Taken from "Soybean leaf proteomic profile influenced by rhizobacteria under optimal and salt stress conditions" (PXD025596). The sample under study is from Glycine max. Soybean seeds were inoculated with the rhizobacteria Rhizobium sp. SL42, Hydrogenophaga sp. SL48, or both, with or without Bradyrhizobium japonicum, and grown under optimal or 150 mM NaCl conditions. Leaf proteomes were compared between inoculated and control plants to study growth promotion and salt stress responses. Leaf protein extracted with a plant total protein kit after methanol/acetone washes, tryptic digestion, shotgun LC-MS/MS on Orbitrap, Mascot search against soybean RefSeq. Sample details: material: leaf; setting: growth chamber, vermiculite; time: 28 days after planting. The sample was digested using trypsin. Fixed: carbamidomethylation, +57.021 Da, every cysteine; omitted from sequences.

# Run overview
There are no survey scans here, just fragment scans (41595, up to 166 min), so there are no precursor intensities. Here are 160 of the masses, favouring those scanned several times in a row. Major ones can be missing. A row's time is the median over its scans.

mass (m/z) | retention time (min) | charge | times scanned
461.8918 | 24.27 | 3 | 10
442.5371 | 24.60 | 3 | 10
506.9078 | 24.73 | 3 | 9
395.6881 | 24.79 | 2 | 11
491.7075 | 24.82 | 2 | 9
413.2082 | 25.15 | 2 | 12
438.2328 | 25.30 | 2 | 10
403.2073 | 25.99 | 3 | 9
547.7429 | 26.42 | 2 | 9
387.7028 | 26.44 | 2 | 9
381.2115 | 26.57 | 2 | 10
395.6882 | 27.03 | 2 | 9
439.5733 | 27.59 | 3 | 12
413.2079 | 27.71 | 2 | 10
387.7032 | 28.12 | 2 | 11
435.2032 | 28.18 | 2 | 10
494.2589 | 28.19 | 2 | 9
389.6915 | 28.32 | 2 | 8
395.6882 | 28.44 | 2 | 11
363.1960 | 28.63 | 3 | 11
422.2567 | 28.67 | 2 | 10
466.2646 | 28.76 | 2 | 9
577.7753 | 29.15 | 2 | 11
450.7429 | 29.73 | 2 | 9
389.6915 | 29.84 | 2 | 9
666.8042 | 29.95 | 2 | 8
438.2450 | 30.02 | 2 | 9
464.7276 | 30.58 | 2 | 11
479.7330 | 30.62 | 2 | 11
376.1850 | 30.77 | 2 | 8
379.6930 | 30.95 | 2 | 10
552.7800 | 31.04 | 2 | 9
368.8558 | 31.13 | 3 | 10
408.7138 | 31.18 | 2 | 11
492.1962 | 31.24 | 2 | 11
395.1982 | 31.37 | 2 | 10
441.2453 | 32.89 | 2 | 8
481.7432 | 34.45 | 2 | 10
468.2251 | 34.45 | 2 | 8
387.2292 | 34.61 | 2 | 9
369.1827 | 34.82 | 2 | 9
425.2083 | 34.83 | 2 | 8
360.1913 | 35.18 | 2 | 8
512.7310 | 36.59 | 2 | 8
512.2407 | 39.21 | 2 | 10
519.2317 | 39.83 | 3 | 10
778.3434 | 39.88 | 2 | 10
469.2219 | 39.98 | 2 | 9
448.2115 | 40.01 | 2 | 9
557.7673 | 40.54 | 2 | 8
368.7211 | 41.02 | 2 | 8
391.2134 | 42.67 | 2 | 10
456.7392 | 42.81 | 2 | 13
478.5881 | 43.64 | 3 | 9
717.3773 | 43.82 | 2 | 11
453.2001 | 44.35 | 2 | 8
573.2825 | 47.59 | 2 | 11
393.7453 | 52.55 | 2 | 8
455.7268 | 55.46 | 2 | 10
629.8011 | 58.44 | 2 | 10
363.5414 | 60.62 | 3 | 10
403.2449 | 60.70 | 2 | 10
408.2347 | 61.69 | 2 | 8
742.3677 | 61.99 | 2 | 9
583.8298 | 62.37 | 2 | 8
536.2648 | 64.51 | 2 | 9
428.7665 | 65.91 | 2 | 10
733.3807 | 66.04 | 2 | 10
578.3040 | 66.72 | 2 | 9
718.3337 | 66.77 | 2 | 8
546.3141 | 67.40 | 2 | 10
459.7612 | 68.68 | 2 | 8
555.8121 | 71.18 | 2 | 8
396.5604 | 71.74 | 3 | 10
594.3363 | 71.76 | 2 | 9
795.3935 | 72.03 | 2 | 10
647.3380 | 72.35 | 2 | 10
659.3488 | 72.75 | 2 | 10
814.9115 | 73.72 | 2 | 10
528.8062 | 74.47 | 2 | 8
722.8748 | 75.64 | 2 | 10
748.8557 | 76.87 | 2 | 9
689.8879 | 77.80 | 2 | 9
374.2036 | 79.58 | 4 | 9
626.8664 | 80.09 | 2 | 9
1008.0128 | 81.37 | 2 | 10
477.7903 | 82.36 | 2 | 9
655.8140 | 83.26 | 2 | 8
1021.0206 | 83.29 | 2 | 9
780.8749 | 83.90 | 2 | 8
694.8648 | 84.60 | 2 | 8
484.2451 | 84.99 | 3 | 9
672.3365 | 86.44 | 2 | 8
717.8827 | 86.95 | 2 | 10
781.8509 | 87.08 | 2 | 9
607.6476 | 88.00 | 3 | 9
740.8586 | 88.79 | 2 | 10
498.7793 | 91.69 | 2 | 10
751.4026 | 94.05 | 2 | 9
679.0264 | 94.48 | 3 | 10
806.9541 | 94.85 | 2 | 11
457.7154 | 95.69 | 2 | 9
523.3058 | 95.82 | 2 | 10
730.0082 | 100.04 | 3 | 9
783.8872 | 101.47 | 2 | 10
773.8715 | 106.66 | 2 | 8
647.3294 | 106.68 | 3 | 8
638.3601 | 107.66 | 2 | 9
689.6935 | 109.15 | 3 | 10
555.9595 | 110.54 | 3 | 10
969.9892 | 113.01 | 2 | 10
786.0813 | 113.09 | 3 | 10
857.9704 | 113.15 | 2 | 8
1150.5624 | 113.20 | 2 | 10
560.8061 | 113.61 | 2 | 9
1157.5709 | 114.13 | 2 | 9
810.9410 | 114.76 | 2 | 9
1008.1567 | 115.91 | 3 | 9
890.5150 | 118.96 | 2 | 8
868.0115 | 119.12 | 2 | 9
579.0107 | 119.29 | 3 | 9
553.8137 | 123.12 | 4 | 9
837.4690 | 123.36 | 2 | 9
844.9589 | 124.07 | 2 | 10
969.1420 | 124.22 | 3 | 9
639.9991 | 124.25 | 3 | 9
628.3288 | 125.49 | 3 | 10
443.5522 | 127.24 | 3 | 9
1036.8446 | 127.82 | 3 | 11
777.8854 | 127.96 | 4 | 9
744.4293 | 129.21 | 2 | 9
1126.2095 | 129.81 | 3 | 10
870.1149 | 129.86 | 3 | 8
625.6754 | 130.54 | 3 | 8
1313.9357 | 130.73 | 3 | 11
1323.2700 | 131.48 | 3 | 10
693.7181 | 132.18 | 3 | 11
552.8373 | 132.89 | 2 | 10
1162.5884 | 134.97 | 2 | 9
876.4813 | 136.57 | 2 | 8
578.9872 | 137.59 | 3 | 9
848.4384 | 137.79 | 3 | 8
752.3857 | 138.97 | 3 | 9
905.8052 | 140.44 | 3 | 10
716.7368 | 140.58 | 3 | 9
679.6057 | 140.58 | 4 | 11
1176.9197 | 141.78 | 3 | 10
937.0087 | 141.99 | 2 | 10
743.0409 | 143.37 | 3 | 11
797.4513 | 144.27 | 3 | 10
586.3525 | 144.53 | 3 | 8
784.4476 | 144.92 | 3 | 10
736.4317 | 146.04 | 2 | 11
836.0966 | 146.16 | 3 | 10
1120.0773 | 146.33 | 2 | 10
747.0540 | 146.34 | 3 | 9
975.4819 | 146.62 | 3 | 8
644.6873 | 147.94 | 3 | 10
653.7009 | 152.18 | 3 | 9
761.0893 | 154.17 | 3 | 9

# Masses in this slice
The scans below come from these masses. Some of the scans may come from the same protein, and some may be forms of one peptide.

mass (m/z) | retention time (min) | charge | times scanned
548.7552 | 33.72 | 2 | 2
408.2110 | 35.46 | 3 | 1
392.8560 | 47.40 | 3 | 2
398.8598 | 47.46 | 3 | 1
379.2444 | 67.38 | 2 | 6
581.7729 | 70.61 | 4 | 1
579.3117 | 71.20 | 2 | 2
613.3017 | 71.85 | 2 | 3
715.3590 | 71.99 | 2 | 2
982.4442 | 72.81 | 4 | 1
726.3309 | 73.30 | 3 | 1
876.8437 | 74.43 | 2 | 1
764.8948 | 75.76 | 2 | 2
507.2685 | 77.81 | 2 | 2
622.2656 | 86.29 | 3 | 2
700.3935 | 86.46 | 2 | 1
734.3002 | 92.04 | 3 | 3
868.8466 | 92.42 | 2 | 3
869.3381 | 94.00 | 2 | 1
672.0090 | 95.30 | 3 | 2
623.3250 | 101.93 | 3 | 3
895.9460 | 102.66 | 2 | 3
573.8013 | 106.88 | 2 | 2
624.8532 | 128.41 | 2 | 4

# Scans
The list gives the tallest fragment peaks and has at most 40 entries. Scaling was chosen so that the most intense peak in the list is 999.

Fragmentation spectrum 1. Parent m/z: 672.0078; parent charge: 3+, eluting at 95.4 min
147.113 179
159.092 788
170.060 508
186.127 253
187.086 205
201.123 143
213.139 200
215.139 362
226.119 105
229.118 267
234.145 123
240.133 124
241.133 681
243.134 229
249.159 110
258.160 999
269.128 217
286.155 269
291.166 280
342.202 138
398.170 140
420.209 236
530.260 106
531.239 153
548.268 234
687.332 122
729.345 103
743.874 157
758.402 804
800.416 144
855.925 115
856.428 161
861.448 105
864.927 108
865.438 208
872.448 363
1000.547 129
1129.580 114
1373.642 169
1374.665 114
Peaks accounted for: y1+ at 147.113; imm(W) at 159.092; VE-CO internal at 201.123; EI-CO internal at 215.139; VE internal at 229.118; y2+ at 234.145; EI internal at 243.134; a2+ at 258.160; b2+ at 286.155; y3+ at 291.166; VEI internal at 342.202; y4+ at 420.209; y5-H2O+ at 530.260; y5-NH3+ at 531.239; y5+ at 548.268; y12++ at 687.332; y13++ at 743.874; y7+ at 758.402; y14++ at 800.416; y15-H2O++ at 855.925; y15-NH3++ at 856.428; y8+ at 872.448; y9+ at 1000.547; y10+ at 1129.580
Peptide call: WVEILDEEKNPIQEGSK
Match probability: 99%
Protein: a variant or close relative of Phospholipase D (LOC100794849, I1KH24)

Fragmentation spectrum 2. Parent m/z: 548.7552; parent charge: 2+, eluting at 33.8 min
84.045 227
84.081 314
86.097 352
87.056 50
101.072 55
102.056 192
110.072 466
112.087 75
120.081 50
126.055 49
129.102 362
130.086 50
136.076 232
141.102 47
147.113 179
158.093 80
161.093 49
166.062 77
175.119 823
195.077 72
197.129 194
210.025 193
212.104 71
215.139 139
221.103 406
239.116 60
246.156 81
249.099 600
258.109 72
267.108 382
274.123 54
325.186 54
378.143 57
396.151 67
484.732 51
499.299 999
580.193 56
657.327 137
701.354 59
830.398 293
Peaks accounted for: imm(E-H2O) at 84.045; imm(L/I) at 86.097; imm(N) at 87.056; a1+ at 102.056; imm(H) at 110.072; imm(R-NH3) at 112.087; y1-NH3+ at 158.093; y1+ at 175.119; PN internal at 212.104; a2+ at 239.116; b2-H2O+ at 249.099; b2+ at 267.108; PNL internal at 325.186; b3-H2O+ at 378.143; b3+ at 396.151; y4+ at 499.299; b5-H2O+ at 580.193; y6+ at 701.354; y7+ at 830.398
Peptide call: EHESDPNLR
Match probability: 99%
Protein: C3H1-type domain-containing protein (LOC100777939, I1JNK3)

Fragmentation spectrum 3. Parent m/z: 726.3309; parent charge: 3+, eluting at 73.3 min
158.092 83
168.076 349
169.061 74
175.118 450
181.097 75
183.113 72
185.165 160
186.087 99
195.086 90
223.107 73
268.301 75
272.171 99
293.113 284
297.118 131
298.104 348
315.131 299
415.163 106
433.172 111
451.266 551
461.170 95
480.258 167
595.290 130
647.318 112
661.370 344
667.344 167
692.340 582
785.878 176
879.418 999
Peaks accounted for: a2+ at 158.092; b2-H2O+ at 168.076; b2-NH3+ at 169.061; y1+ at 175.118; b2+ at 186.087; EY internal at 293.113; b3-H2O+ at 297.118; b3-NH3+ at 298.104; b3+ at 315.131; y3+ at 451.266; b4-NH3+ at 461.170; PPER internal at 480.258; y5+ at 667.344; PPERPD internal at 692.340; y13++ at 785.878; y7+ at 879.418
Peptide call: QGEYEPPERPDPDTDYIR
Match probability: 90%
Protein: a variant or close relative of Phospholipase D (LOC100794849, I1KH24)

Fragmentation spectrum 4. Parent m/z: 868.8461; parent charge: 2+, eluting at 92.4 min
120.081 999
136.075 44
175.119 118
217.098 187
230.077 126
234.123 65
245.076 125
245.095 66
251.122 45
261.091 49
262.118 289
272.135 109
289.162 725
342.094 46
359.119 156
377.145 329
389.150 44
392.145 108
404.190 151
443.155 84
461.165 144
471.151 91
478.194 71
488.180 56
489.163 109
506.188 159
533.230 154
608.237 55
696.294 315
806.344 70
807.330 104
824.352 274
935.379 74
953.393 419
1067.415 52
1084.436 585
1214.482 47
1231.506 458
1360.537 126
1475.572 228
Peaks accounted for: imm(F) at 120.081; imm(Y) at 136.075; y1+ at 175.119; ND internal at 230.077; a2+ at 234.123; DE internal at 245.076; b2-NH3+ at 245.095; ME internal at 261.091; b2+ at 262.118; y2-NH3+ at 272.135; y2+ at 289.162; NDE internal at 359.119; b3+ at 377.145; MEQ internal at 389.150; DEF internal at 392.145; y3+ at 404.190; a4+ at 478.194; b4-H2O+ at 488.180; b4-NH3+ at 489.163; b4+ at 506.188; y4+ at 533.230; y5+ at 696.294; y6-H2O+ at 806.344; y6-NH3+ at 807.330; y6+ at 824.352; y7-H2O+ at 935.379; y7+ at 953.393; y8-NH3+ at 1067.415; y8+ at 1084.436; y9-NH3+ at 1214.482; y9+ at 1231.506; y10+ at 1360.537; y11+ at 1475.572
Peptide call: FNDEFMEQYEDNR
Match probability: 99%
Protein: Aminotransferase class I/classII large domain-containing protein (ALAAT2, I1J547)

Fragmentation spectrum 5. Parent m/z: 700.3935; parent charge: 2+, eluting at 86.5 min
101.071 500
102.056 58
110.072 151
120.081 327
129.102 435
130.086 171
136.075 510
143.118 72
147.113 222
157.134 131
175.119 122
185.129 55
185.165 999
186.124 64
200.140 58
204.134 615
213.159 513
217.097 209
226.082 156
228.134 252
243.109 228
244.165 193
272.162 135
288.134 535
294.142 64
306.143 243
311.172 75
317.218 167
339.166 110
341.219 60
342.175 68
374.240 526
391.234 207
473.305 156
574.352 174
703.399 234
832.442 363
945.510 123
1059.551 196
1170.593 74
Peaks accounted for: imm(Q) at 101.071; imm(E) at 102.056; y1-H2O+ at 129.102; y1-NH3+ at 130.086; y1+ at 147.113; a2+ at 185.165; y2-H2O+ at 186.124; VQ-CO internal at 200.140; y2+ at 204.134; b2+ at 213.159; VQ internal at 228.134; QN internal at 243.109; y3+ at 317.218; b3+ at 341.219; VQN internal at 342.175; y4+ at 374.240; y5+ at 473.305; y6+ at 574.352; y7+ at 703.399; y8+ at 832.442; y11-NH3+ at 1170.593
Peptide call: IVQNIEETVGIGK
Match probability: 99%
Protein: a variant or close relative of Phospholipase D (LOC100794849, I1KH24)

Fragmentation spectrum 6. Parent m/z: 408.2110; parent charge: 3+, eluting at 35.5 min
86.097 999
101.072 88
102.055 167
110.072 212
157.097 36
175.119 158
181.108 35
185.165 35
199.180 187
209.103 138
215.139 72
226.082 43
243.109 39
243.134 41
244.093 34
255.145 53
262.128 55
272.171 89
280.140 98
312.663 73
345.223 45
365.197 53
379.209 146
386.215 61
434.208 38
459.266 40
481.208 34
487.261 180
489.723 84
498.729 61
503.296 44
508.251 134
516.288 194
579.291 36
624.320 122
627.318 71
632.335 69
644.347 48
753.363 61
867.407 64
Peaks accounted for: imm(L/I) at 86.097; imm(E) at 102.055; imm(H) at 110.072; y1+ at 175.119; a2+ at 199.180; IE-CO internal at 215.139; EN-H2O internal at 226.082; IE internal at 243.134; EN internal at 244.093; y2-NH3+ at 255.145; y2+ at 272.171; y5++ at 312.663; y3+ at 386.215; y7++ at 434.208; y4+ at 487.261; y8-H2O++ at 489.723; y8++ at 498.729; y5+ at 624.320; y6+ at 753.363; y7+ at 867.407
Peptide call: IIENEHTNPR
Match probability: 99%
Protein: Phospholipase D (LOC100794849, I1KH24)

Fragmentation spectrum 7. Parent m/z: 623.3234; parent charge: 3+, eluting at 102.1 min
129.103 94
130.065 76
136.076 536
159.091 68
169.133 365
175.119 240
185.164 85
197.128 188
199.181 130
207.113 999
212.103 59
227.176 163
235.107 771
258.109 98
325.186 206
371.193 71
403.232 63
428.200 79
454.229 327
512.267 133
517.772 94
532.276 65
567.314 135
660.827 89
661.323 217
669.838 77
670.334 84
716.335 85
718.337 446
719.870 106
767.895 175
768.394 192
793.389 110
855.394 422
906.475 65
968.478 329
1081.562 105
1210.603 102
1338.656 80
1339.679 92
Peaks accounted for: imm(Y) at 136.076; VP-CO internal at 169.133; y1+ at 175.119; VP internal at 197.128; IL-CO internal at 199.181; a2+ at 207.113; IL internal at 227.176; b2+ at 235.107; QE internal at 258.109; PVQ internal at 325.186; QEI internal at 371.193; y3+ at 403.232; y7++ at 428.200; PVQE internal at 454.229; y13+++ at 512.267; y4+ at 532.276; PVQEI internal at 567.314; y11-H2O++ at 660.827; y11++ at 669.838; y11++ isotope at 670.334; y6+ at 718.337; y13++ at 767.895; y13++ isotope at 768.394; y7+ at 855.394; y8+ at 968.478; y9+ at 1081.562; y10+ at 1210.603; y11+ at 1338.656
Peptide call: AYVPVQEILHGEEIDR
Match probability: 99%
Protein: a variant or close relative of Phospholipase D (LOC100794849, I1KH24)

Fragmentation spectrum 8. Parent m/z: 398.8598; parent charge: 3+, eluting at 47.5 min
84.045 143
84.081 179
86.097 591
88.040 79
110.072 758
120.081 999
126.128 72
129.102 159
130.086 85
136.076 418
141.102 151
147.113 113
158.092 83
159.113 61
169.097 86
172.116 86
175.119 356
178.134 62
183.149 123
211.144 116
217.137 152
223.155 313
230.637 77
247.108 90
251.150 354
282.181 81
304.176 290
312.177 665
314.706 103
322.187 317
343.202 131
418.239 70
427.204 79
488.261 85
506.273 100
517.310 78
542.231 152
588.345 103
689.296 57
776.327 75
Peaks accounted for: imm(L/I) at 86.097; imm(D) at 88.040; imm(H) at 110.072; imm(F) at 120.081; AP-CO internal at 141.102; y1-NH3+ at 158.092; AP internal at 169.097; y1+ at 175.119; a2+ at 223.155; b2+ at 251.150; IAP internal at 282.181; b3-H2O+ at 304.176; y2+ at 312.177; b3+ at 322.187; y3+ at 427.204; b5-H2O+ at 488.261; b5+ at 506.273; y4+ at 542.231; y5+ at 689.296; y6+ at 776.327
Peptide call: HIAPSFDDHR
Match probability: 99%
Protein: C3H1-type domain-containing protein (LOC100777939, I1JNK3)

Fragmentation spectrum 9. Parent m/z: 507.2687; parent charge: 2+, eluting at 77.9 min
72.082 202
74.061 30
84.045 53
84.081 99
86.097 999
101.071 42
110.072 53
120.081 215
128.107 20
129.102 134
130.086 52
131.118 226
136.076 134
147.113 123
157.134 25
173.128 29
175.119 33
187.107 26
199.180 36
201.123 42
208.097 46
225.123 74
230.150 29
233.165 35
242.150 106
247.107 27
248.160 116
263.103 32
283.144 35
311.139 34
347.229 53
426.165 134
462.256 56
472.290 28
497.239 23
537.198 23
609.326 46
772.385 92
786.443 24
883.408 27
Peaks accounted for: imm(V) at 72.082; imm(T) at 74.061; imm(Q-NH3) at 84.045; imm(K-NH3) at 84.081; imm(L/I) at 86.097; imm(Q) at 101.071; imm(F) at 120.081; y1-H2O+ at 129.102; y1-NH3+ at 130.086; imm(Y) at 136.076; y1+ at 147.113; VT-CO internal at 173.128; VT internal at 201.123; b2-NH3+ at 225.123; y2-H2O+ at 230.150; b2+ at 242.150; y2+ at 248.160; FD internal at 263.103; YF-CO internal at 283.144; YF internal at 311.139; y3+ at 347.229; YFD internal at 426.165; y4+ at 462.256; y5+ at 609.326; y6+ at 772.385
Peptide call: LQYFDVTK
Match probability: 99%
Protein: Phospholipase D (LOC100794849, I1KH24)

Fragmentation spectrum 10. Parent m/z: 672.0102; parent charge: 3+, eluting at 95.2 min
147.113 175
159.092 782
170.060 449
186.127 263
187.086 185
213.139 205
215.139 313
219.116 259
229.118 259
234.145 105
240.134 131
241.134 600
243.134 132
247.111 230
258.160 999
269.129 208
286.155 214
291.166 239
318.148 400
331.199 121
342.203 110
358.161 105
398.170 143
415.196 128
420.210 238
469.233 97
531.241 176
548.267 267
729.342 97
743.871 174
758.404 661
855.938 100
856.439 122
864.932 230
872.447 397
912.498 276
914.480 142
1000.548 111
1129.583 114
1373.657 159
The same precursor as scan 1 and at about the same time. The peaks in common include scan 1's y3+, y4+, y5+, y7+, y8+, y9+, y10+ and y13++.
Peaks accounted for: y1+ at 147.113; imm(W) at 159.092; EI-CO internal at 215.139; VE internal at 229.118; y2+ at 234.145; EI internal at 243.134; a2+ at 258.160; b2+ at 286.155; y3+ at 291.166; VEI internal at 342.203; LDE internal at 358.161; b3+ at 415.196; y4+ at 420.210; y5-NH3+ at 531.241; y5+ at 548.267; y13++ at 743.871; y7+ at 758.404; y15-H2O++ at 855.938; y15-H2O++ isotope at 856.439; y15++ at 864.932; y8+ at 872.447; y9+ at 1000.548; y10+ at 1129.583; y12+ at 1373.657
Peptide call: WVEILDEEKNPIQEGSK
Match probability: 99%
Protein: a variant or close relative of Phospholipase D (LOC100794849, I1KH24)

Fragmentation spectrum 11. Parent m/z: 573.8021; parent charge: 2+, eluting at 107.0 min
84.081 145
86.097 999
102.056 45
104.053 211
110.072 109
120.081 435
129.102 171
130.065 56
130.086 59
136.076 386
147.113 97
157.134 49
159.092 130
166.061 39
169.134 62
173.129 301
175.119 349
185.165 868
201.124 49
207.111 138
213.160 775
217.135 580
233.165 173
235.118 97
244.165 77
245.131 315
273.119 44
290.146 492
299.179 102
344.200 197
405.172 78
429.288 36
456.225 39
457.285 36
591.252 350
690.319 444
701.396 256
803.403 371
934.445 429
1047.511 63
Peaks accounted for: imm(L/I) at 86.097; imm(M) at 104.053; imm(W) at 159.092; y1+ at 175.119; a2+ at 185.165; b2+ at 213.160; LM-CO internal at 217.135; LM internal at 245.131; y2-NH3+ at 273.119; y2+ at 290.146; b3+ at 344.200; y3+ at 405.172; a4+ at 429.288; b4+ at 457.285; y4+ at 591.252; y5+ at 690.319; y6+ at 803.403; y7+ at 934.445
Peptide call: VLMLVWDDR
Match probability: 99%
Protein: Phospholipase D (LOC100794849, I1KH24)

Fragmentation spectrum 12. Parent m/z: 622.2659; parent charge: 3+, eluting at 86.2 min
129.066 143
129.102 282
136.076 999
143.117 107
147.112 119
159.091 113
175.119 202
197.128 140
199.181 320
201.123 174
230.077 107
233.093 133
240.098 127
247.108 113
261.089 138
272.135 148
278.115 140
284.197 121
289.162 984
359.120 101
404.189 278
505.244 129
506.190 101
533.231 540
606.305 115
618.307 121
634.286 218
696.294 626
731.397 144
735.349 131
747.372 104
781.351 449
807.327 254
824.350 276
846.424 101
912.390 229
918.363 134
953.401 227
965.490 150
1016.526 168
Compared with scan 4, the neutral mass is about 128.10 Da heavier. The peaks in common include that scan's y1+, y2+, y3+, y4+, y5+, y6+ and y7+. Moved by the same mass: that scan's b3+ to 505.244 (b4+ here), b4+ to 634.286 (b5+ here).
Peaks accounted for: imm(Y) at 136.076; y1+ at 175.119; ND internal at 230.077; ME internal at 261.089; y2-NH3+ at 272.135; y2+ at 289.162; NDE internal at 359.120; y3+ at 404.189; b4+ at 505.244; FNDE internal at 506.190; y4+ at 533.231; b5+ at 634.286; y5+ at 696.294; b6+ at 781.351; y6-NH3+ at 807.327; y6+ at 824.350; b7+ at 912.390; y7+ at 953.401
Peptide call: KFNDEFMEQYEDNR
Match probability: 99%
Protein: Aminotransferase class I/classII large domain-containing protein (ALAAT2, I1J547)

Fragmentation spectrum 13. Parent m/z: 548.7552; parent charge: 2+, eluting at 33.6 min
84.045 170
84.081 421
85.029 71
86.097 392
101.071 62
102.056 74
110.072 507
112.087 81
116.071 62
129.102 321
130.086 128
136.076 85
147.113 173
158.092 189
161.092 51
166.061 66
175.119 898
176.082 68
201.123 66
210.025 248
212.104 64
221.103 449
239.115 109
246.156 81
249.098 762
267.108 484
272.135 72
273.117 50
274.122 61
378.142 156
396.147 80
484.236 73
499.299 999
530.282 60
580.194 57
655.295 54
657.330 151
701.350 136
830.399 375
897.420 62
The same precursor as scan 2 and at about the same time. The peaks in common include scan 2's b2+, b3+, y1+, y4+, y6+ and y7+.
Peaks accounted for: imm(E-H2O) at 84.045; imm(L/I) at 86.097; a1+ at 102.056; imm(H) at 110.072; imm(R-NH3) at 112.087; y1-NH3+ at 158.092; y1+ at 175.119; PN internal at 212.104; a2+ at 239.115; b2-H2O+ at 249.098; b2+ at 267.108; b3-H2O+ at 378.142; b3+ at 396.147; y8++ at 484.236; y4+ at 499.299; b5-H2O+ at 580.194; y6+ at 701.350; y7+ at 830.399
Peptide call: EHESDPNLR
Match probability: 99%
Protein: C3H1-type domain-containing protein (LOC100777939, I1JNK3)

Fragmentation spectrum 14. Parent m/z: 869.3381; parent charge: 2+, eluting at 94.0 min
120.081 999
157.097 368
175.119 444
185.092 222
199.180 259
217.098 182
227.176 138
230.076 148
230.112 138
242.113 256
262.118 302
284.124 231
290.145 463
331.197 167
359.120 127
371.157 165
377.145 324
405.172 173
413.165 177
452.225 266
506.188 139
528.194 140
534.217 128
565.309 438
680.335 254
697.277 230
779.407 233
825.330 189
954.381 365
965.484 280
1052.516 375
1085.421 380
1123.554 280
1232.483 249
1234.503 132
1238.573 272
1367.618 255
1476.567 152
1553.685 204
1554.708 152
Peaks accounted for: imm(F) at 120.081; y1+ at 175.119; ND internal at 230.076; b2+ at 262.118; y2+ at 290.145; NDE internal at 359.120; b3+ at 377.145; y3+ at 405.172; b4+ at 506.188; y4+ at 534.217; y5+ at 697.277; y6+ at 825.330; y7+ at 954.381; y8+ at 1085.421; y9+ at 1232.483; y11+ at 1476.567
Peptide call: FNDEFMEQYEDDR
Match probability: 99%
Protein: Aminotransferase class I/classII large domain-containing protein (ALAAT2, I1J547) (or a close relative)

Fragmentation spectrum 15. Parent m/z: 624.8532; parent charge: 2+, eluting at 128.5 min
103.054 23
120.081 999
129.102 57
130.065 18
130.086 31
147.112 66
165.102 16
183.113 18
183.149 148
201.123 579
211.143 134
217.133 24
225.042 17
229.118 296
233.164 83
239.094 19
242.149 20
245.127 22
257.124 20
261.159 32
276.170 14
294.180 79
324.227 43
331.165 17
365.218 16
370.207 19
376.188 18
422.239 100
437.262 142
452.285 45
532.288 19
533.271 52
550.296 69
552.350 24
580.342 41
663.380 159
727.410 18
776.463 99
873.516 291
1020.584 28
Peaks accounted for: imm(F) at 120.081; y1-H2O+ at 129.102; y1-NH3+ at 130.086; y1+ at 147.112; PL-CO internal at 183.149; a2+ at 201.123; PL internal at 211.143; FP-CO internal at 217.133; b2+ at 229.118; LF-CO internal at 233.164; LQ internal at 242.149; FP internal at 245.127; QGA internal at 257.124; LF internal at 261.159; y2-H2O+ at 276.170; y2+ at 294.180; PLL internal at 324.227; y3+ at 365.218; LQGA internal at 370.207; b3+ at 376.188; y4+ at 422.239; y8++ at 437.262; PLLQ internal at 452.285; y5-NH3+ at 533.271; y5+ at 550.296; PLLQGA internal at 580.342; y6+ at 663.380; y7+ at 776.463; y8+ at 873.516; y9+ at 1020.584
Peptide call: DLFPLLQGAFK
Match probability: 99%
Protein: Ketol-acid reductoisomerase, chloroplastic (LOC100789879, I1LSB5)

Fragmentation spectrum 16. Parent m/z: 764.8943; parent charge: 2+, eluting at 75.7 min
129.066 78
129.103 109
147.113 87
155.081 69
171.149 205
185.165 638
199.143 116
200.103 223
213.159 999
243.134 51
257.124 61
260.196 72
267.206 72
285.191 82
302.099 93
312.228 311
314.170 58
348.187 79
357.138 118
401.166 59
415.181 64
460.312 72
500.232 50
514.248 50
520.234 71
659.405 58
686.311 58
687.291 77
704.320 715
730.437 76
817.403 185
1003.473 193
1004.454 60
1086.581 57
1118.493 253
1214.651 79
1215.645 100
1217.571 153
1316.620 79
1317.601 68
Peaks accounted for: y1-H2O+ at 129.103; y1+ at 147.113; VV-CO internal at 171.149; a2+ at 185.165; VV internal at 199.143; b2+ at 213.159; EL internal at 243.134; DGE internal at 302.099; b3+ at 312.228; VVD internal at 314.170; y3+ at 348.187; PSGD internal at 357.138; VDGE internal at 401.166; DGEL internal at 415.181; y5+ at 520.234; y7-H2O+ at 686.311; y7-NH3+ at 687.291; y7+ at 704.320; y8+ at 817.403; y10+ at 1003.473; y11+ at 1118.493; y12+ at 1217.571; y13+ at 1316.620
Peptide call: IVVVDGELPSGDSNK
Match probability: 99%
Protein: a variant or close relative of Phospholipase D (LOC100794849, I1KH24)
Likely co-fragmented peptide: AGAIGANNQAAQSILK/2 at m/z 763.92, with b2+ at 129.066; b3+ at 200.103; y2+ at 260.196; y4+ at 460.312; y6+ at 659.405; y10+ at 1086.581; y12+ at 1214.651

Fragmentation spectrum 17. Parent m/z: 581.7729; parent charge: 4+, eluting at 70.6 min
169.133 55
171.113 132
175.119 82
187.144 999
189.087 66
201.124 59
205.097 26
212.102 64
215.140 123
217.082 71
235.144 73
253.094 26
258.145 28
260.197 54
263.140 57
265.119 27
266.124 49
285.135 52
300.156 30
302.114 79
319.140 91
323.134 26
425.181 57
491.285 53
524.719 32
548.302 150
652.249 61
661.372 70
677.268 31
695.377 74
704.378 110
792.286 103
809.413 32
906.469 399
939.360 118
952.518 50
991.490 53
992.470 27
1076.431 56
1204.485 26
Peaks accounted for: a2+ at 187.144; DT-CO internal at 189.087; SI internal at 201.124; FG internal at 205.097; PN internal at 212.102; b2+ at 215.140; DT internal at 217.082; HD internal at 253.094; y2+ at 260.197; HQ internal at 266.124; FH internal at 285.135; NFG internal at 319.140; DTAH internal at 425.181; y5+ at 491.285; y6+ at 548.302; y7+ at 695.377; y8+ at 809.413; y9+ at 906.469
Peptide call: TLDTAHHDDFHQPNFGGSSIK
Match probability: 90%
Protein: a variant or close relative of Phospholipase D (LOC100794849, I1KH24)

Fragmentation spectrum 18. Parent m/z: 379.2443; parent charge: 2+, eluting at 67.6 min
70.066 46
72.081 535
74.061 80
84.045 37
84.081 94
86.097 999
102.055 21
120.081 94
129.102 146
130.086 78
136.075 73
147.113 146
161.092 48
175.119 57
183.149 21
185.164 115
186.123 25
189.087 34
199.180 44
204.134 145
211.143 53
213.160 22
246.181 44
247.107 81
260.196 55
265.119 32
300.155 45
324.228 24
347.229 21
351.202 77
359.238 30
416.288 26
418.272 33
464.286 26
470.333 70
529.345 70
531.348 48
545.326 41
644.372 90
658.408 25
Peaks accounted for: imm(V) at 72.081; imm(E-H2O) at 84.045; imm(K-NH3) at 84.081; imm(L/I) at 86.097; imm(E) at 102.055; y1-H2O+ at 129.102; y1-NH3+ at 130.086; y1+ at 147.113; a2+ at 185.164; b2+ at 213.160; y2+ at 246.181; LEG internal at 300.155; y4+ at 416.288; y5+ at 545.326; y6+ at 658.408
Peptide call: VLEGLVK
Match probability: 80%
Alternative assignments: TSVPLLK (confidence 15%)
Another sequence also explains some of the peaks.
Protein: DJ-1/PfpI domain-containing protein (LOC100803116, I1LV54), if the peptide is right

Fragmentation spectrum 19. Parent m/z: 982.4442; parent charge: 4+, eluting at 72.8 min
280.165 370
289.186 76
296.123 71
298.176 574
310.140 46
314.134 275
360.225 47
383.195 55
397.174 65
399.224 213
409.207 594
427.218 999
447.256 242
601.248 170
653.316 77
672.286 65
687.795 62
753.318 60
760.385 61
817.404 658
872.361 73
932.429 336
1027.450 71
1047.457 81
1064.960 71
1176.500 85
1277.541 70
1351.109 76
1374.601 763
Peaks accounted for: b3-H2O+ at 280.165; y3+ at 289.186; PES-H2O internal at 296.123; b3+ at 298.176; PES internal at 314.134; y4+ at 360.225; y9++ at 409.207; PVTE internal at 427.218; y5+ at 447.256; PESTGE internal at 601.248; PVTEPE internal at 653.316; y14++ at 687.795; y8+ at 760.385; y9+ at 817.404; y10+ at 932.429; y11+ at 1047.457; y21++ at 1064.960; y12+ at 1176.500; y13+ at 1277.541; y14+ at 1374.601
Peptide call: TVPVTEPESTGEAAESNVHDAESSKPTEDDGPSESAAAK
Match probability: 90%
Protein: Cytochrome b5 heme-binding domain-containing protein (LOC100807452, K7MIH4)

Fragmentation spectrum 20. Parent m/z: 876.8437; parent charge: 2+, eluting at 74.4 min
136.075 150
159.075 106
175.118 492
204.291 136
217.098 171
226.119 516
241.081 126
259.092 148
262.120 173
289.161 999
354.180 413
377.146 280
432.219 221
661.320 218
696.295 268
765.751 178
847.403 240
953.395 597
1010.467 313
Relative to scan 4, the neutral mass is about 16.00 Da heavier. The peaks in common include that scan's b2+, b3+, y1+, y2+, y5+ and y7+.
Peaks accounted for: imm(Y) at 136.075; y1+ at 175.118; b2+ at 262.120; y2+ at 289.161; b3+ at 377.146; y5+ at 696.295; y7+ at 953.395
Peptide call: FNDEFM[+15.9949]EQYEDNR
Match probability: 99%
Protein: Aminotransferase class I/classII large domain-containing protein (ALAAT2, I1J547)

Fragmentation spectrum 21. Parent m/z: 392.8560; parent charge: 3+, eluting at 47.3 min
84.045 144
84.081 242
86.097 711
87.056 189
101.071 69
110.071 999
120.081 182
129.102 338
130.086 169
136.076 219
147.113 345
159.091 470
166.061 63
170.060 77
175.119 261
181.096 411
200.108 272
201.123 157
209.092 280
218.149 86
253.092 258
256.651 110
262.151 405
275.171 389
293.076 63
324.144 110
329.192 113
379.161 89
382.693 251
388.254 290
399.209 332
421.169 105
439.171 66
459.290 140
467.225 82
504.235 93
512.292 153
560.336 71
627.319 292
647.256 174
Peaks accounted for: imm(E-H2O) at 84.045; imm(L/I) at 86.097; imm(H) at 110.071; imm(W) at 159.091; y1+ at 175.119; y3++ at 200.108; b2-H2O+ at 209.092; HD internal at 253.092; y4++ at 256.651; y2+ at 262.151; WH internal at 324.144; y6++ at 382.693; y3+ at 399.209; WHD internal at 439.171; y4+ at 512.292; y5+ at 627.319; b5-H2O+ at 647.256
Peptide call: EPWHDIHSR
Match probability: 99%
Protein: Phospholipase D (LOC100794849, I1KH24)

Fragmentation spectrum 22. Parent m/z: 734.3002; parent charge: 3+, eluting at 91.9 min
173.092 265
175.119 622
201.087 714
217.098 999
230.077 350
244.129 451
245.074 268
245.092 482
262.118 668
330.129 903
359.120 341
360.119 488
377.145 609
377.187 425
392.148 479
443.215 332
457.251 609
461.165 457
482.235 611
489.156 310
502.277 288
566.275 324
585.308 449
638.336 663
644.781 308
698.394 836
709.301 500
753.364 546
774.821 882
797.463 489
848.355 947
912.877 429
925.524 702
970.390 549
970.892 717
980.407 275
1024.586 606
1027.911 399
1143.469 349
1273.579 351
Compared with scan 14, this peptide measures about 463.22 Da heavier. The peaks in common include scan 14's b2+, b3+ and y1+. Shifted by that mass: scan 14's y2+ to 753.364 (y6+ here).
Peaks accounted for: y1+ at 175.119; ND internal at 230.077; b2-NH3+ at 245.092; b2+ at 262.118; NDE internal at 359.120; b3-NH3+ at 360.119; b3+ at 377.145; y6++ at 377.187; DEF internal at 392.148; y4+ at 482.235; b4-NH3+ at 489.156; y5+ at 638.336; y10++ at 644.781; y11++ at 709.301; y6+ at 753.364; y12++ at 774.821; y13++ at 848.355; y14++ at 912.877; y8-NH3+ at 980.407; y9-NH3+ at 1143.469
Peptide call: FNDEFMEQYEDDRGYSR
Match probability: 99%
Protein: Aminotransferase class I/classII large domain-containing protein (ALAAT2, I1J547) (or a close relative)

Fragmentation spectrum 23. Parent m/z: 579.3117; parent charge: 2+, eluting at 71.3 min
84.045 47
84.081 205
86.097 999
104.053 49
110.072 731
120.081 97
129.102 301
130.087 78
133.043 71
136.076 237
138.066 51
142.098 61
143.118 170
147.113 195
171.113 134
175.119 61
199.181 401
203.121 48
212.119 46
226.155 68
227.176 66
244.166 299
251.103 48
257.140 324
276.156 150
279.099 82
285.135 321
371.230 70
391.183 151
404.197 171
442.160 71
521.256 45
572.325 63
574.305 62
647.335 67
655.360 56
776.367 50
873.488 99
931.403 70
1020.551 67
Peaks accounted for: imm(K-NH3) at 84.081; imm(L/I) at 86.097; imm(H) at 110.072; imm(F) at 120.081; y1-H2O+ at 129.102; y1-NH3+ at 130.087; imm(C(cam)) at 133.043; AV-CO internal at 143.118; y1+ at 147.113; AV internal at 171.113; y2-H2O+ at 226.155; y2+ at 244.166; a2+ at 257.140; b2+ at 285.135; SVIA internal at 371.230; y3+ at 404.197; y5+ at 574.305; b6+ at 655.360; y8+ at 873.488; y9+ at 1020.551
Peptide call: HFSVIAVCPK
Match probability: 99%
Protein: Ketol-acid reductoisomerase, chloroplastic (LOC100789879, I1LSB5)

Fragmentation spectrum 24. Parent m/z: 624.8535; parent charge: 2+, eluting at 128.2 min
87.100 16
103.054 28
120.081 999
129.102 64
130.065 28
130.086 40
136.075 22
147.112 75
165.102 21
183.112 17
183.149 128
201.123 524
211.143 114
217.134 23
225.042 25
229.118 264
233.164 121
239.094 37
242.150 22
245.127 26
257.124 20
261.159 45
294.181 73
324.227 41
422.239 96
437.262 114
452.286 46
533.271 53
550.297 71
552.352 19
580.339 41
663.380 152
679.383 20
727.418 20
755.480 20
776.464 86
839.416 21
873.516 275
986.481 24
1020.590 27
The same precursor as scan 15 and at about the same time. Shared peaks include scan 15's y2+, y4+, y5+, y6+, y7+, y8+, y8++ and y9+.
Peaks accounted for: imm(F) at 120.081; y1-H2O+ at 129.102; y1-NH3+ at 130.086; y1+ at 147.112; PL-CO internal at 183.149; a2+ at 201.123; PL internal at 211.143; FP-CO internal at 217.134; b2+ at 229.118; LF-CO internal at 233.164; LQ internal at 242.150; FP internal at 245.127; QGA internal at 257.124; LF internal at 261.159; y2+ at 294.181; PLL internal at 324.227; y4+ at 422.239; y8++ at 437.262; PLLQ internal at 452.286; y5-NH3+ at 533.271; y5+ at 550.297; PLLQGA internal at 580.339; y6+ at 663.380; y7+ at 776.464; y8+ at 873.516; y9+ at 1020.590
Peptide call: DLFPLLQGAFK
Match probability: 99%
Protein: Ketol-acid reductoisomerase, chloroplastic (LOC100789879, I1LSB5)

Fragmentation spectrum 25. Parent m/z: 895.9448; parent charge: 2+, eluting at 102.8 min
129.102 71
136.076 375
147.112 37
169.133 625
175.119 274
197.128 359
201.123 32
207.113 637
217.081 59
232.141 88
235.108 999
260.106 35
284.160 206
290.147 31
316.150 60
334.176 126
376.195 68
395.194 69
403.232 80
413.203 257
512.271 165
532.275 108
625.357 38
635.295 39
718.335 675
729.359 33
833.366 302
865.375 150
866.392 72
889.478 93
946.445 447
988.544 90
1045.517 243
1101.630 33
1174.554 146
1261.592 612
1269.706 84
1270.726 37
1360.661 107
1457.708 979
Peaks accounted for: imm(Y) at 136.076; VP-CO internal at 169.133; y1+ at 175.119; VP internal at 197.128; a2+ at 207.113; SE internal at 217.081; b2+ at 235.108; PVS internal at 284.160; y2+ at 290.147; VSE internal at 316.150; b3+ at 334.176; y3+ at 403.232; PVSE internal at 413.203; PVSEV internal at 512.271; y4+ at 532.275; PVSEVL internal at 625.357; y6+ at 718.335; y13++ at 729.359; y7+ at 833.366; y8+ at 946.445; y9+ at 1045.517; y10+ at 1174.554; y11+ at 1261.592; y12+ at 1360.661; y13+ at 1457.708
Peptide call: AYVPVSEVLDGEEIDR
Match probability: 99%
Protein: Phospholipase D (LOC100794849, I1KH24)

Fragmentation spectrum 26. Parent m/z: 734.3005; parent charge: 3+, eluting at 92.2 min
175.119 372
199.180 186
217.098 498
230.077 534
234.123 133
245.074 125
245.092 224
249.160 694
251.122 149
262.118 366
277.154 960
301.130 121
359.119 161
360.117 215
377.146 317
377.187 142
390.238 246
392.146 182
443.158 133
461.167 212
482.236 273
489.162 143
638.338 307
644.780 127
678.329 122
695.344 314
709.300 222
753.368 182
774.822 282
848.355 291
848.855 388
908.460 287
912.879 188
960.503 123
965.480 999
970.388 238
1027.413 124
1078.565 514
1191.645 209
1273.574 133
The same precursor as scan 22 and at about the same time. Recurring here: that scan's y5+, y6+, y6++, y10++, y11++, y12++, y13++ and y14++.
Peaks accounted for: y1+ at 175.119; a2+ at 234.123; b2-NH3+ at 245.092; b2+ at 262.118; NDE internal at 359.119; b3-NH3+ at 360.117; b3+ at 377.146; y6++ at 377.187; DEF internal at 392.146; y4+ at 482.236; b4-NH3+ at 489.162; y5+ at 638.338; y10++ at 644.780; y11++ at 709.300; y6+ at 753.368; y12++ at 774.822; y13++ at 848.355; y13++ isotope at 848.855; y14++ at 912.879; y16++ at 1027.413
Peptide call: FNDEFMEQYEDDRGYSR
Match probability: 99%
Protein: Aminotransferase class I/classII large domain-containing protein (ALAAT2, I1J547) (or a close relative)
Likely co-fragmented peptide: YIILGGGVSAGYAAR/2 at m/z 734.40, with b2+ at 277.154; b3+ at 390.238; y7+ at 695.344; y10+ at 908.460; y11+ at 965.480; y12+ at 1078.565; y13+ at 1191.645

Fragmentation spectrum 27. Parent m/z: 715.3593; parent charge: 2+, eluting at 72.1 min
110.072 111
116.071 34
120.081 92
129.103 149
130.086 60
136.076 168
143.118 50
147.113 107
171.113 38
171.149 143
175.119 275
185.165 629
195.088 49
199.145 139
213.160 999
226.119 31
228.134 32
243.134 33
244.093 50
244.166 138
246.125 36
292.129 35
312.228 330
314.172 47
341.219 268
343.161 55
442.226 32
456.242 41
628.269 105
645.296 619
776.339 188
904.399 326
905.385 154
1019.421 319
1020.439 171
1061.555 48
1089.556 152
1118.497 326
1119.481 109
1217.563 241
Peaks accounted for: VV-CO internal at 171.149; y1+ at 175.119; a2+ at 185.165; VV internal at 199.145; b2+ at 213.160; DGA internal at 244.093; b3+ at 312.228; VVD internal at 314.172; VDGA internal at 343.161; y7-NH3+ at 628.269; y7+ at 645.296; y8+ at 776.339; y10+ at 904.399; y11+ at 1019.421; y12+ at 1118.497; y13+ at 1217.563
Peptide call: IVVVDGAMPGGGSDR
Match probability: 99%
Protein: Phospholipase D (LOC100794849, I1KH24)

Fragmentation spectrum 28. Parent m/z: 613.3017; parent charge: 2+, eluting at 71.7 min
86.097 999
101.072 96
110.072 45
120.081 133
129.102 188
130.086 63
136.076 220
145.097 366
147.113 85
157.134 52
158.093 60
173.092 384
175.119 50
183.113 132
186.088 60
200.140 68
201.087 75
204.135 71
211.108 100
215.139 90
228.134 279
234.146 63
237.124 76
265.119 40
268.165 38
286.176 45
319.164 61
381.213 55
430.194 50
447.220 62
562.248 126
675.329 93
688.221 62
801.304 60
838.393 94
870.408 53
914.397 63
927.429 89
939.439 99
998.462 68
Peaks accounted for: imm(L/I) at 86.097; imm(F) at 120.081; y1-H2O+ at 129.102; y1-NH3+ at 130.086; y1+ at 147.113; NA-CO internal at 158.093; NA internal at 186.088; a2+ at 200.140; b2-NH3+ at 211.108; b2+ at 228.134; y2+ at 234.146; y3+ at 381.213; y9+ at 870.408; y10+ at 927.429; y11+ at 998.462
Peptide call: LNAGGGGGNFFSK
Match probability: 99%
Protein: Phospholipase D (LOC100794849, I1KH24)
Likely co-fragmented peptide: TALTYLDQDGK/2 at m/z 612.81, with b2+ at 173.092; y2+ at 204.135; b3+ at 286.176; y4+ at 447.220; y5+ at 562.248; y6+ at 675.329; y7+ at 838.393; y8+ at 939.439

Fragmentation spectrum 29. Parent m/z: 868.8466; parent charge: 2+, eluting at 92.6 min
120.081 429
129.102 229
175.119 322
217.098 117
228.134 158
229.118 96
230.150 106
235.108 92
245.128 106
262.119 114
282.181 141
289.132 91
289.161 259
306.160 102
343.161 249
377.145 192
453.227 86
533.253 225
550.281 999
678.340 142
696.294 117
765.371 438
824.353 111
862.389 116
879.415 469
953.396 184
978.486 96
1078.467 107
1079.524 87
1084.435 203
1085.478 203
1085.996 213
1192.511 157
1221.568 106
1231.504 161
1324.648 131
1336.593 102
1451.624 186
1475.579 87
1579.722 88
Same precursor as scan 4 and at about the same time. Recurring here: scan 4's y1+, y2+, y5+, y6+, y7+, y8+, y9+ and y11+.
Peaks accounted for: imm(F) at 120.081; y1+ at 175.119; b2+ at 262.119; y2+ at 289.161; b3+ at 377.145; y5+ at 696.294; y6+ at 824.353; y7+ at 953.396; y8+ at 1084.435; y9+ at 1231.504; y11+ at 1475.579
Peptide call: FNDEFMEQYEDNR
Match probability: 99%
Protein: Aminotransferase class I/classII large domain-containing protein (ALAAT2, I1J547)

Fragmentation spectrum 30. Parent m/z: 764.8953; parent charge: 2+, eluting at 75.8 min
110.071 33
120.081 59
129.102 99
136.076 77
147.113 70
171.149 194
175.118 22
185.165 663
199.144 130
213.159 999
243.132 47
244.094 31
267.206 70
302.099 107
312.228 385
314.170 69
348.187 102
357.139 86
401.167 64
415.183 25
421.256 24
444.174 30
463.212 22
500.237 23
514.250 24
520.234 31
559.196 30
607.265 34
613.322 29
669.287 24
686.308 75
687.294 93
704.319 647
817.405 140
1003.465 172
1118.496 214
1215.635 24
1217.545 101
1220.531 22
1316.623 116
Same precursor as scan 16 and at about the same time. Shared peaks include that scan's y3+, y5+, y7+, y8+, y10+, y11+, y12+ and y13+.
Peaks accounted for: y1-H2O+ at 129.102; y1+ at 147.113; VV-CO internal at 171.149; a2+ at 185.165; VV internal at 199.144; b2+ at 213.159; EL internal at 243.132; DGE internal at 302.099; b3+ at 312.228; VVD internal at 314.170; y3+ at 348.187; PSGD internal at 357.139; VDGE internal at 401.167; DGEL internal at 415.183; PSGDS internal at 444.174; y4+ at 463.212; y5+ at 520.234; y6+ at 607.265; y7-H2O+ at 686.308; y7-NH3+ at 687.294; y7+ at 704.319; y8+ at 817.405; y10+ at 1003.465; y11+ at 1118.496; y12+ at 1217.545; y13+ at 1316.623
Peptide call: IVVVDGELPSGDSNK
Match probability: 99%
Protein: a variant or close relative of Phospholipase D (LOC100794849, I1KH24)

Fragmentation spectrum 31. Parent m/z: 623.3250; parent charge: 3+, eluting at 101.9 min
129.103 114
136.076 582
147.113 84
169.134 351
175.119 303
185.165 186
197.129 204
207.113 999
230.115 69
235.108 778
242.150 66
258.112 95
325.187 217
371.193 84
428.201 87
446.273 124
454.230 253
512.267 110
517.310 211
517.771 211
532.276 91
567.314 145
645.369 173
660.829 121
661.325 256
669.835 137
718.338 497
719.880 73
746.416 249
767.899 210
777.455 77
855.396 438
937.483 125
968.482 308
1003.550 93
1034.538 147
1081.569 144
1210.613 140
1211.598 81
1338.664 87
Same precursor as scan 7 and at about the same time. The peaks in common include scan 7's y7++, y8+, y9+, y10+, y11+, y11++, y13++ and y13+++.
Peaks accounted for: imm(Y) at 136.076; VP-CO internal at 169.134; y1+ at 175.119; VP internal at 197.129; a2+ at 207.113; b2+ at 235.108; PVQ internal at 325.187; QEI internal at 371.193; y7++ at 428.201; PVQE internal at 454.230; y13+++ at 512.267; y4+ at 532.276; PVQEI internal at 567.314; y11-H2O++ at 660.829; y5+ at 661.325; y11++ at 669.835; y6+ at 718.338; y13++ at 767.899; y7+ at 855.396; y8+ at 968.482; y9+ at 1081.569; y10+ at 1210.613; y11+ at 1338.664
Peptide call: AYVPVQEILHGEEIDR
Match probability: 99%
Protein: a variant or close relative of Phospholipase D (LOC100794849, I1KH24)
Likely co-fragmented peptide: IQQANYFGSLTQASAIR/3 at m/z 623.33, with b2+ at 242.150; y4+ at 446.273; y5+ at 517.310; y6+ at 645.369; y7+ at 746.416; y10+ at 1003.550

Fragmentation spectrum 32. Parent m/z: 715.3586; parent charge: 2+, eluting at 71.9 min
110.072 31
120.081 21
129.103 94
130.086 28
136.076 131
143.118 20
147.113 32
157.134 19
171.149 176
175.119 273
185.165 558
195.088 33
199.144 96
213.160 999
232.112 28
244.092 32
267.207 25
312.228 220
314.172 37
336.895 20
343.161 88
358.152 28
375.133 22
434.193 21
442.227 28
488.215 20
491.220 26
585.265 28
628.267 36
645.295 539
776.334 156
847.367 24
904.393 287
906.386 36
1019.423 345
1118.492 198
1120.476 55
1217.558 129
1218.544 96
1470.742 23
Same precursor as scan 27 and at about the same time. Recurring here: that scan's b3+, y1+, y7+, y8+, y10+, y11+, y12+ and y13+.
Peaks accounted for: VV-CO internal at 171.149; y1+ at 175.119; a2+ at 185.165; VV internal at 199.144; b2+ at 213.160; DGA internal at 244.092; b3+ at 312.228; VVD internal at 314.172; VDGA internal at 343.161; DGAM internal at 375.133; y5+ at 491.220; y7-NH3+ at 628.267; y7+ at 645.295; y8+ at 776.334; y9+ at 847.367; y10+ at 904.393; y11+ at 1019.423; y12+ at 1118.492; y13+ at 1217.558
Peptide call: IVVVDGAMPGGGSDR
Match probability: 99%
Protein: Phospholipase D (LOC100794849, I1KH24)

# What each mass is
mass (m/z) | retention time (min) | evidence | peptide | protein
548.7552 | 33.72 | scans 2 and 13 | EHESDPNLR | C3H1-type domain-containing protein (I1JNK3)
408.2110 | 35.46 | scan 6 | IIENEHTNPR | Phospholipase D (I1KH24)
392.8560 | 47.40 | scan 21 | EPWHDIHSR | Phospholipase D (I1KH24)
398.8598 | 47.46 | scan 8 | HIAPSFDDHR | C3H1-type domain-containing protein (I1JNK3)
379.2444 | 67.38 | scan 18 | VLEGLVK (uncertain) | DJ-1/PfpI domain-containing protein (I1LV54), if the peptide is right
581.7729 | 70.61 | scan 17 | TLDTAHHDDFHQPNFGGSSIK | a variant or close relative of Phospholipase D (I1KH24)
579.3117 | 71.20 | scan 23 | HFSVIAVCPK | Ketol-acid reductoisomerase, chloroplastic (I1LSB5)
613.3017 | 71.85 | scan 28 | LNAGGGGGNFFSK | Phospholipase D (I1KH24)
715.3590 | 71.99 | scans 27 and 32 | IVVVDGAMPGGGSDR | Phospholipase D (I1KH24)
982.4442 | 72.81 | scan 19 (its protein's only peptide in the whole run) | TVPVTEPESTGEAAESNVHDAESSKPTEDDGPSESAAAK | Cytochrome b5 heme-binding domain-containing protein (K7MIH4) (rests on one peptide)
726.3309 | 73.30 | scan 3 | QGEYEPPERPDPDTDYIR | a variant or close relative of Phospholipase D (I1KH24)
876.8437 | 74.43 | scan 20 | FNDEFM[+15.9949]EQYEDNR | ALAAT2
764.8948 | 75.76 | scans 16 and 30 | IVVVDGELPSGDSNK | a variant or close relative of Phospholipase D (I1KH24)
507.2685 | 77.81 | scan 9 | LQYFDVTK | Phospholipase D (I1KH24)
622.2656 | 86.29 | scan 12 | KFNDEFMEQYEDNR | ALAAT2
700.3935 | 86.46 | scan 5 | IVQNIEETVGIGK | a variant or close relative of Phospholipase D (I1KH24)
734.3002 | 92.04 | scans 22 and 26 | FNDEFMEQYEDDRGYSR | ALAAT2 (or a close relative)
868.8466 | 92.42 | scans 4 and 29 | FNDEFMEQYEDNR | ALAAT2
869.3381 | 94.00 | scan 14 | FNDEFMEQYEDDR | ALAAT2 (or a close relative)
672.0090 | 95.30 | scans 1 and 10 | WVEILDEEKNPIQEGSK | a variant or close relative of Phospholipase D (I1KH24)
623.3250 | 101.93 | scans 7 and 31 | AYVPVQEILHGEEIDR | a variant or close relative of Phospholipase D (I1KH24)
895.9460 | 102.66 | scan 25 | AYVPVSEVLDGEEIDR | Phospholipase D (I1KH24)
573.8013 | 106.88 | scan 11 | VLMLVWDDR | Phospholipase D (I1KH24)
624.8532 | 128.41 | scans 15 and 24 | DLFPLLQGAFK | Ketol-acid reductoisomerase, chloroplastic (I1LSB5)

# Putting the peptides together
- Scans 1, 3, 5, 6, 7, 9, 10, 11, 16, 17, 21, 25, 27, 28, 30, 31 and 32: 13 peptides of Phospholipase D (LOC100794849, I1KH24) or of its close relatives.
- Scans 2, 8 and 13: 2 peptides of C3H1-type domain-containing protein (LOC100777939, I1JNK3). These scans cover residues 133-142 and 206-214 of its 295 residues.
- Scans 4, 12, 14, 20, 22, 26 and 29: 4 peptides of Aminotransferase class I/classII large domain-containing protein (ALAAT2, I1J547). These scans cover residues 463-480 of its 481 residues. 2 of the peptides could also come from a close relative.
- Scans 15, 23 and 24: 2 peptides of Ketol-acid reductoisomerase, chloroplastic (LOC100789879, I1LSB5). These scans cover residues 92-102 and 222-231 of its 576 residues.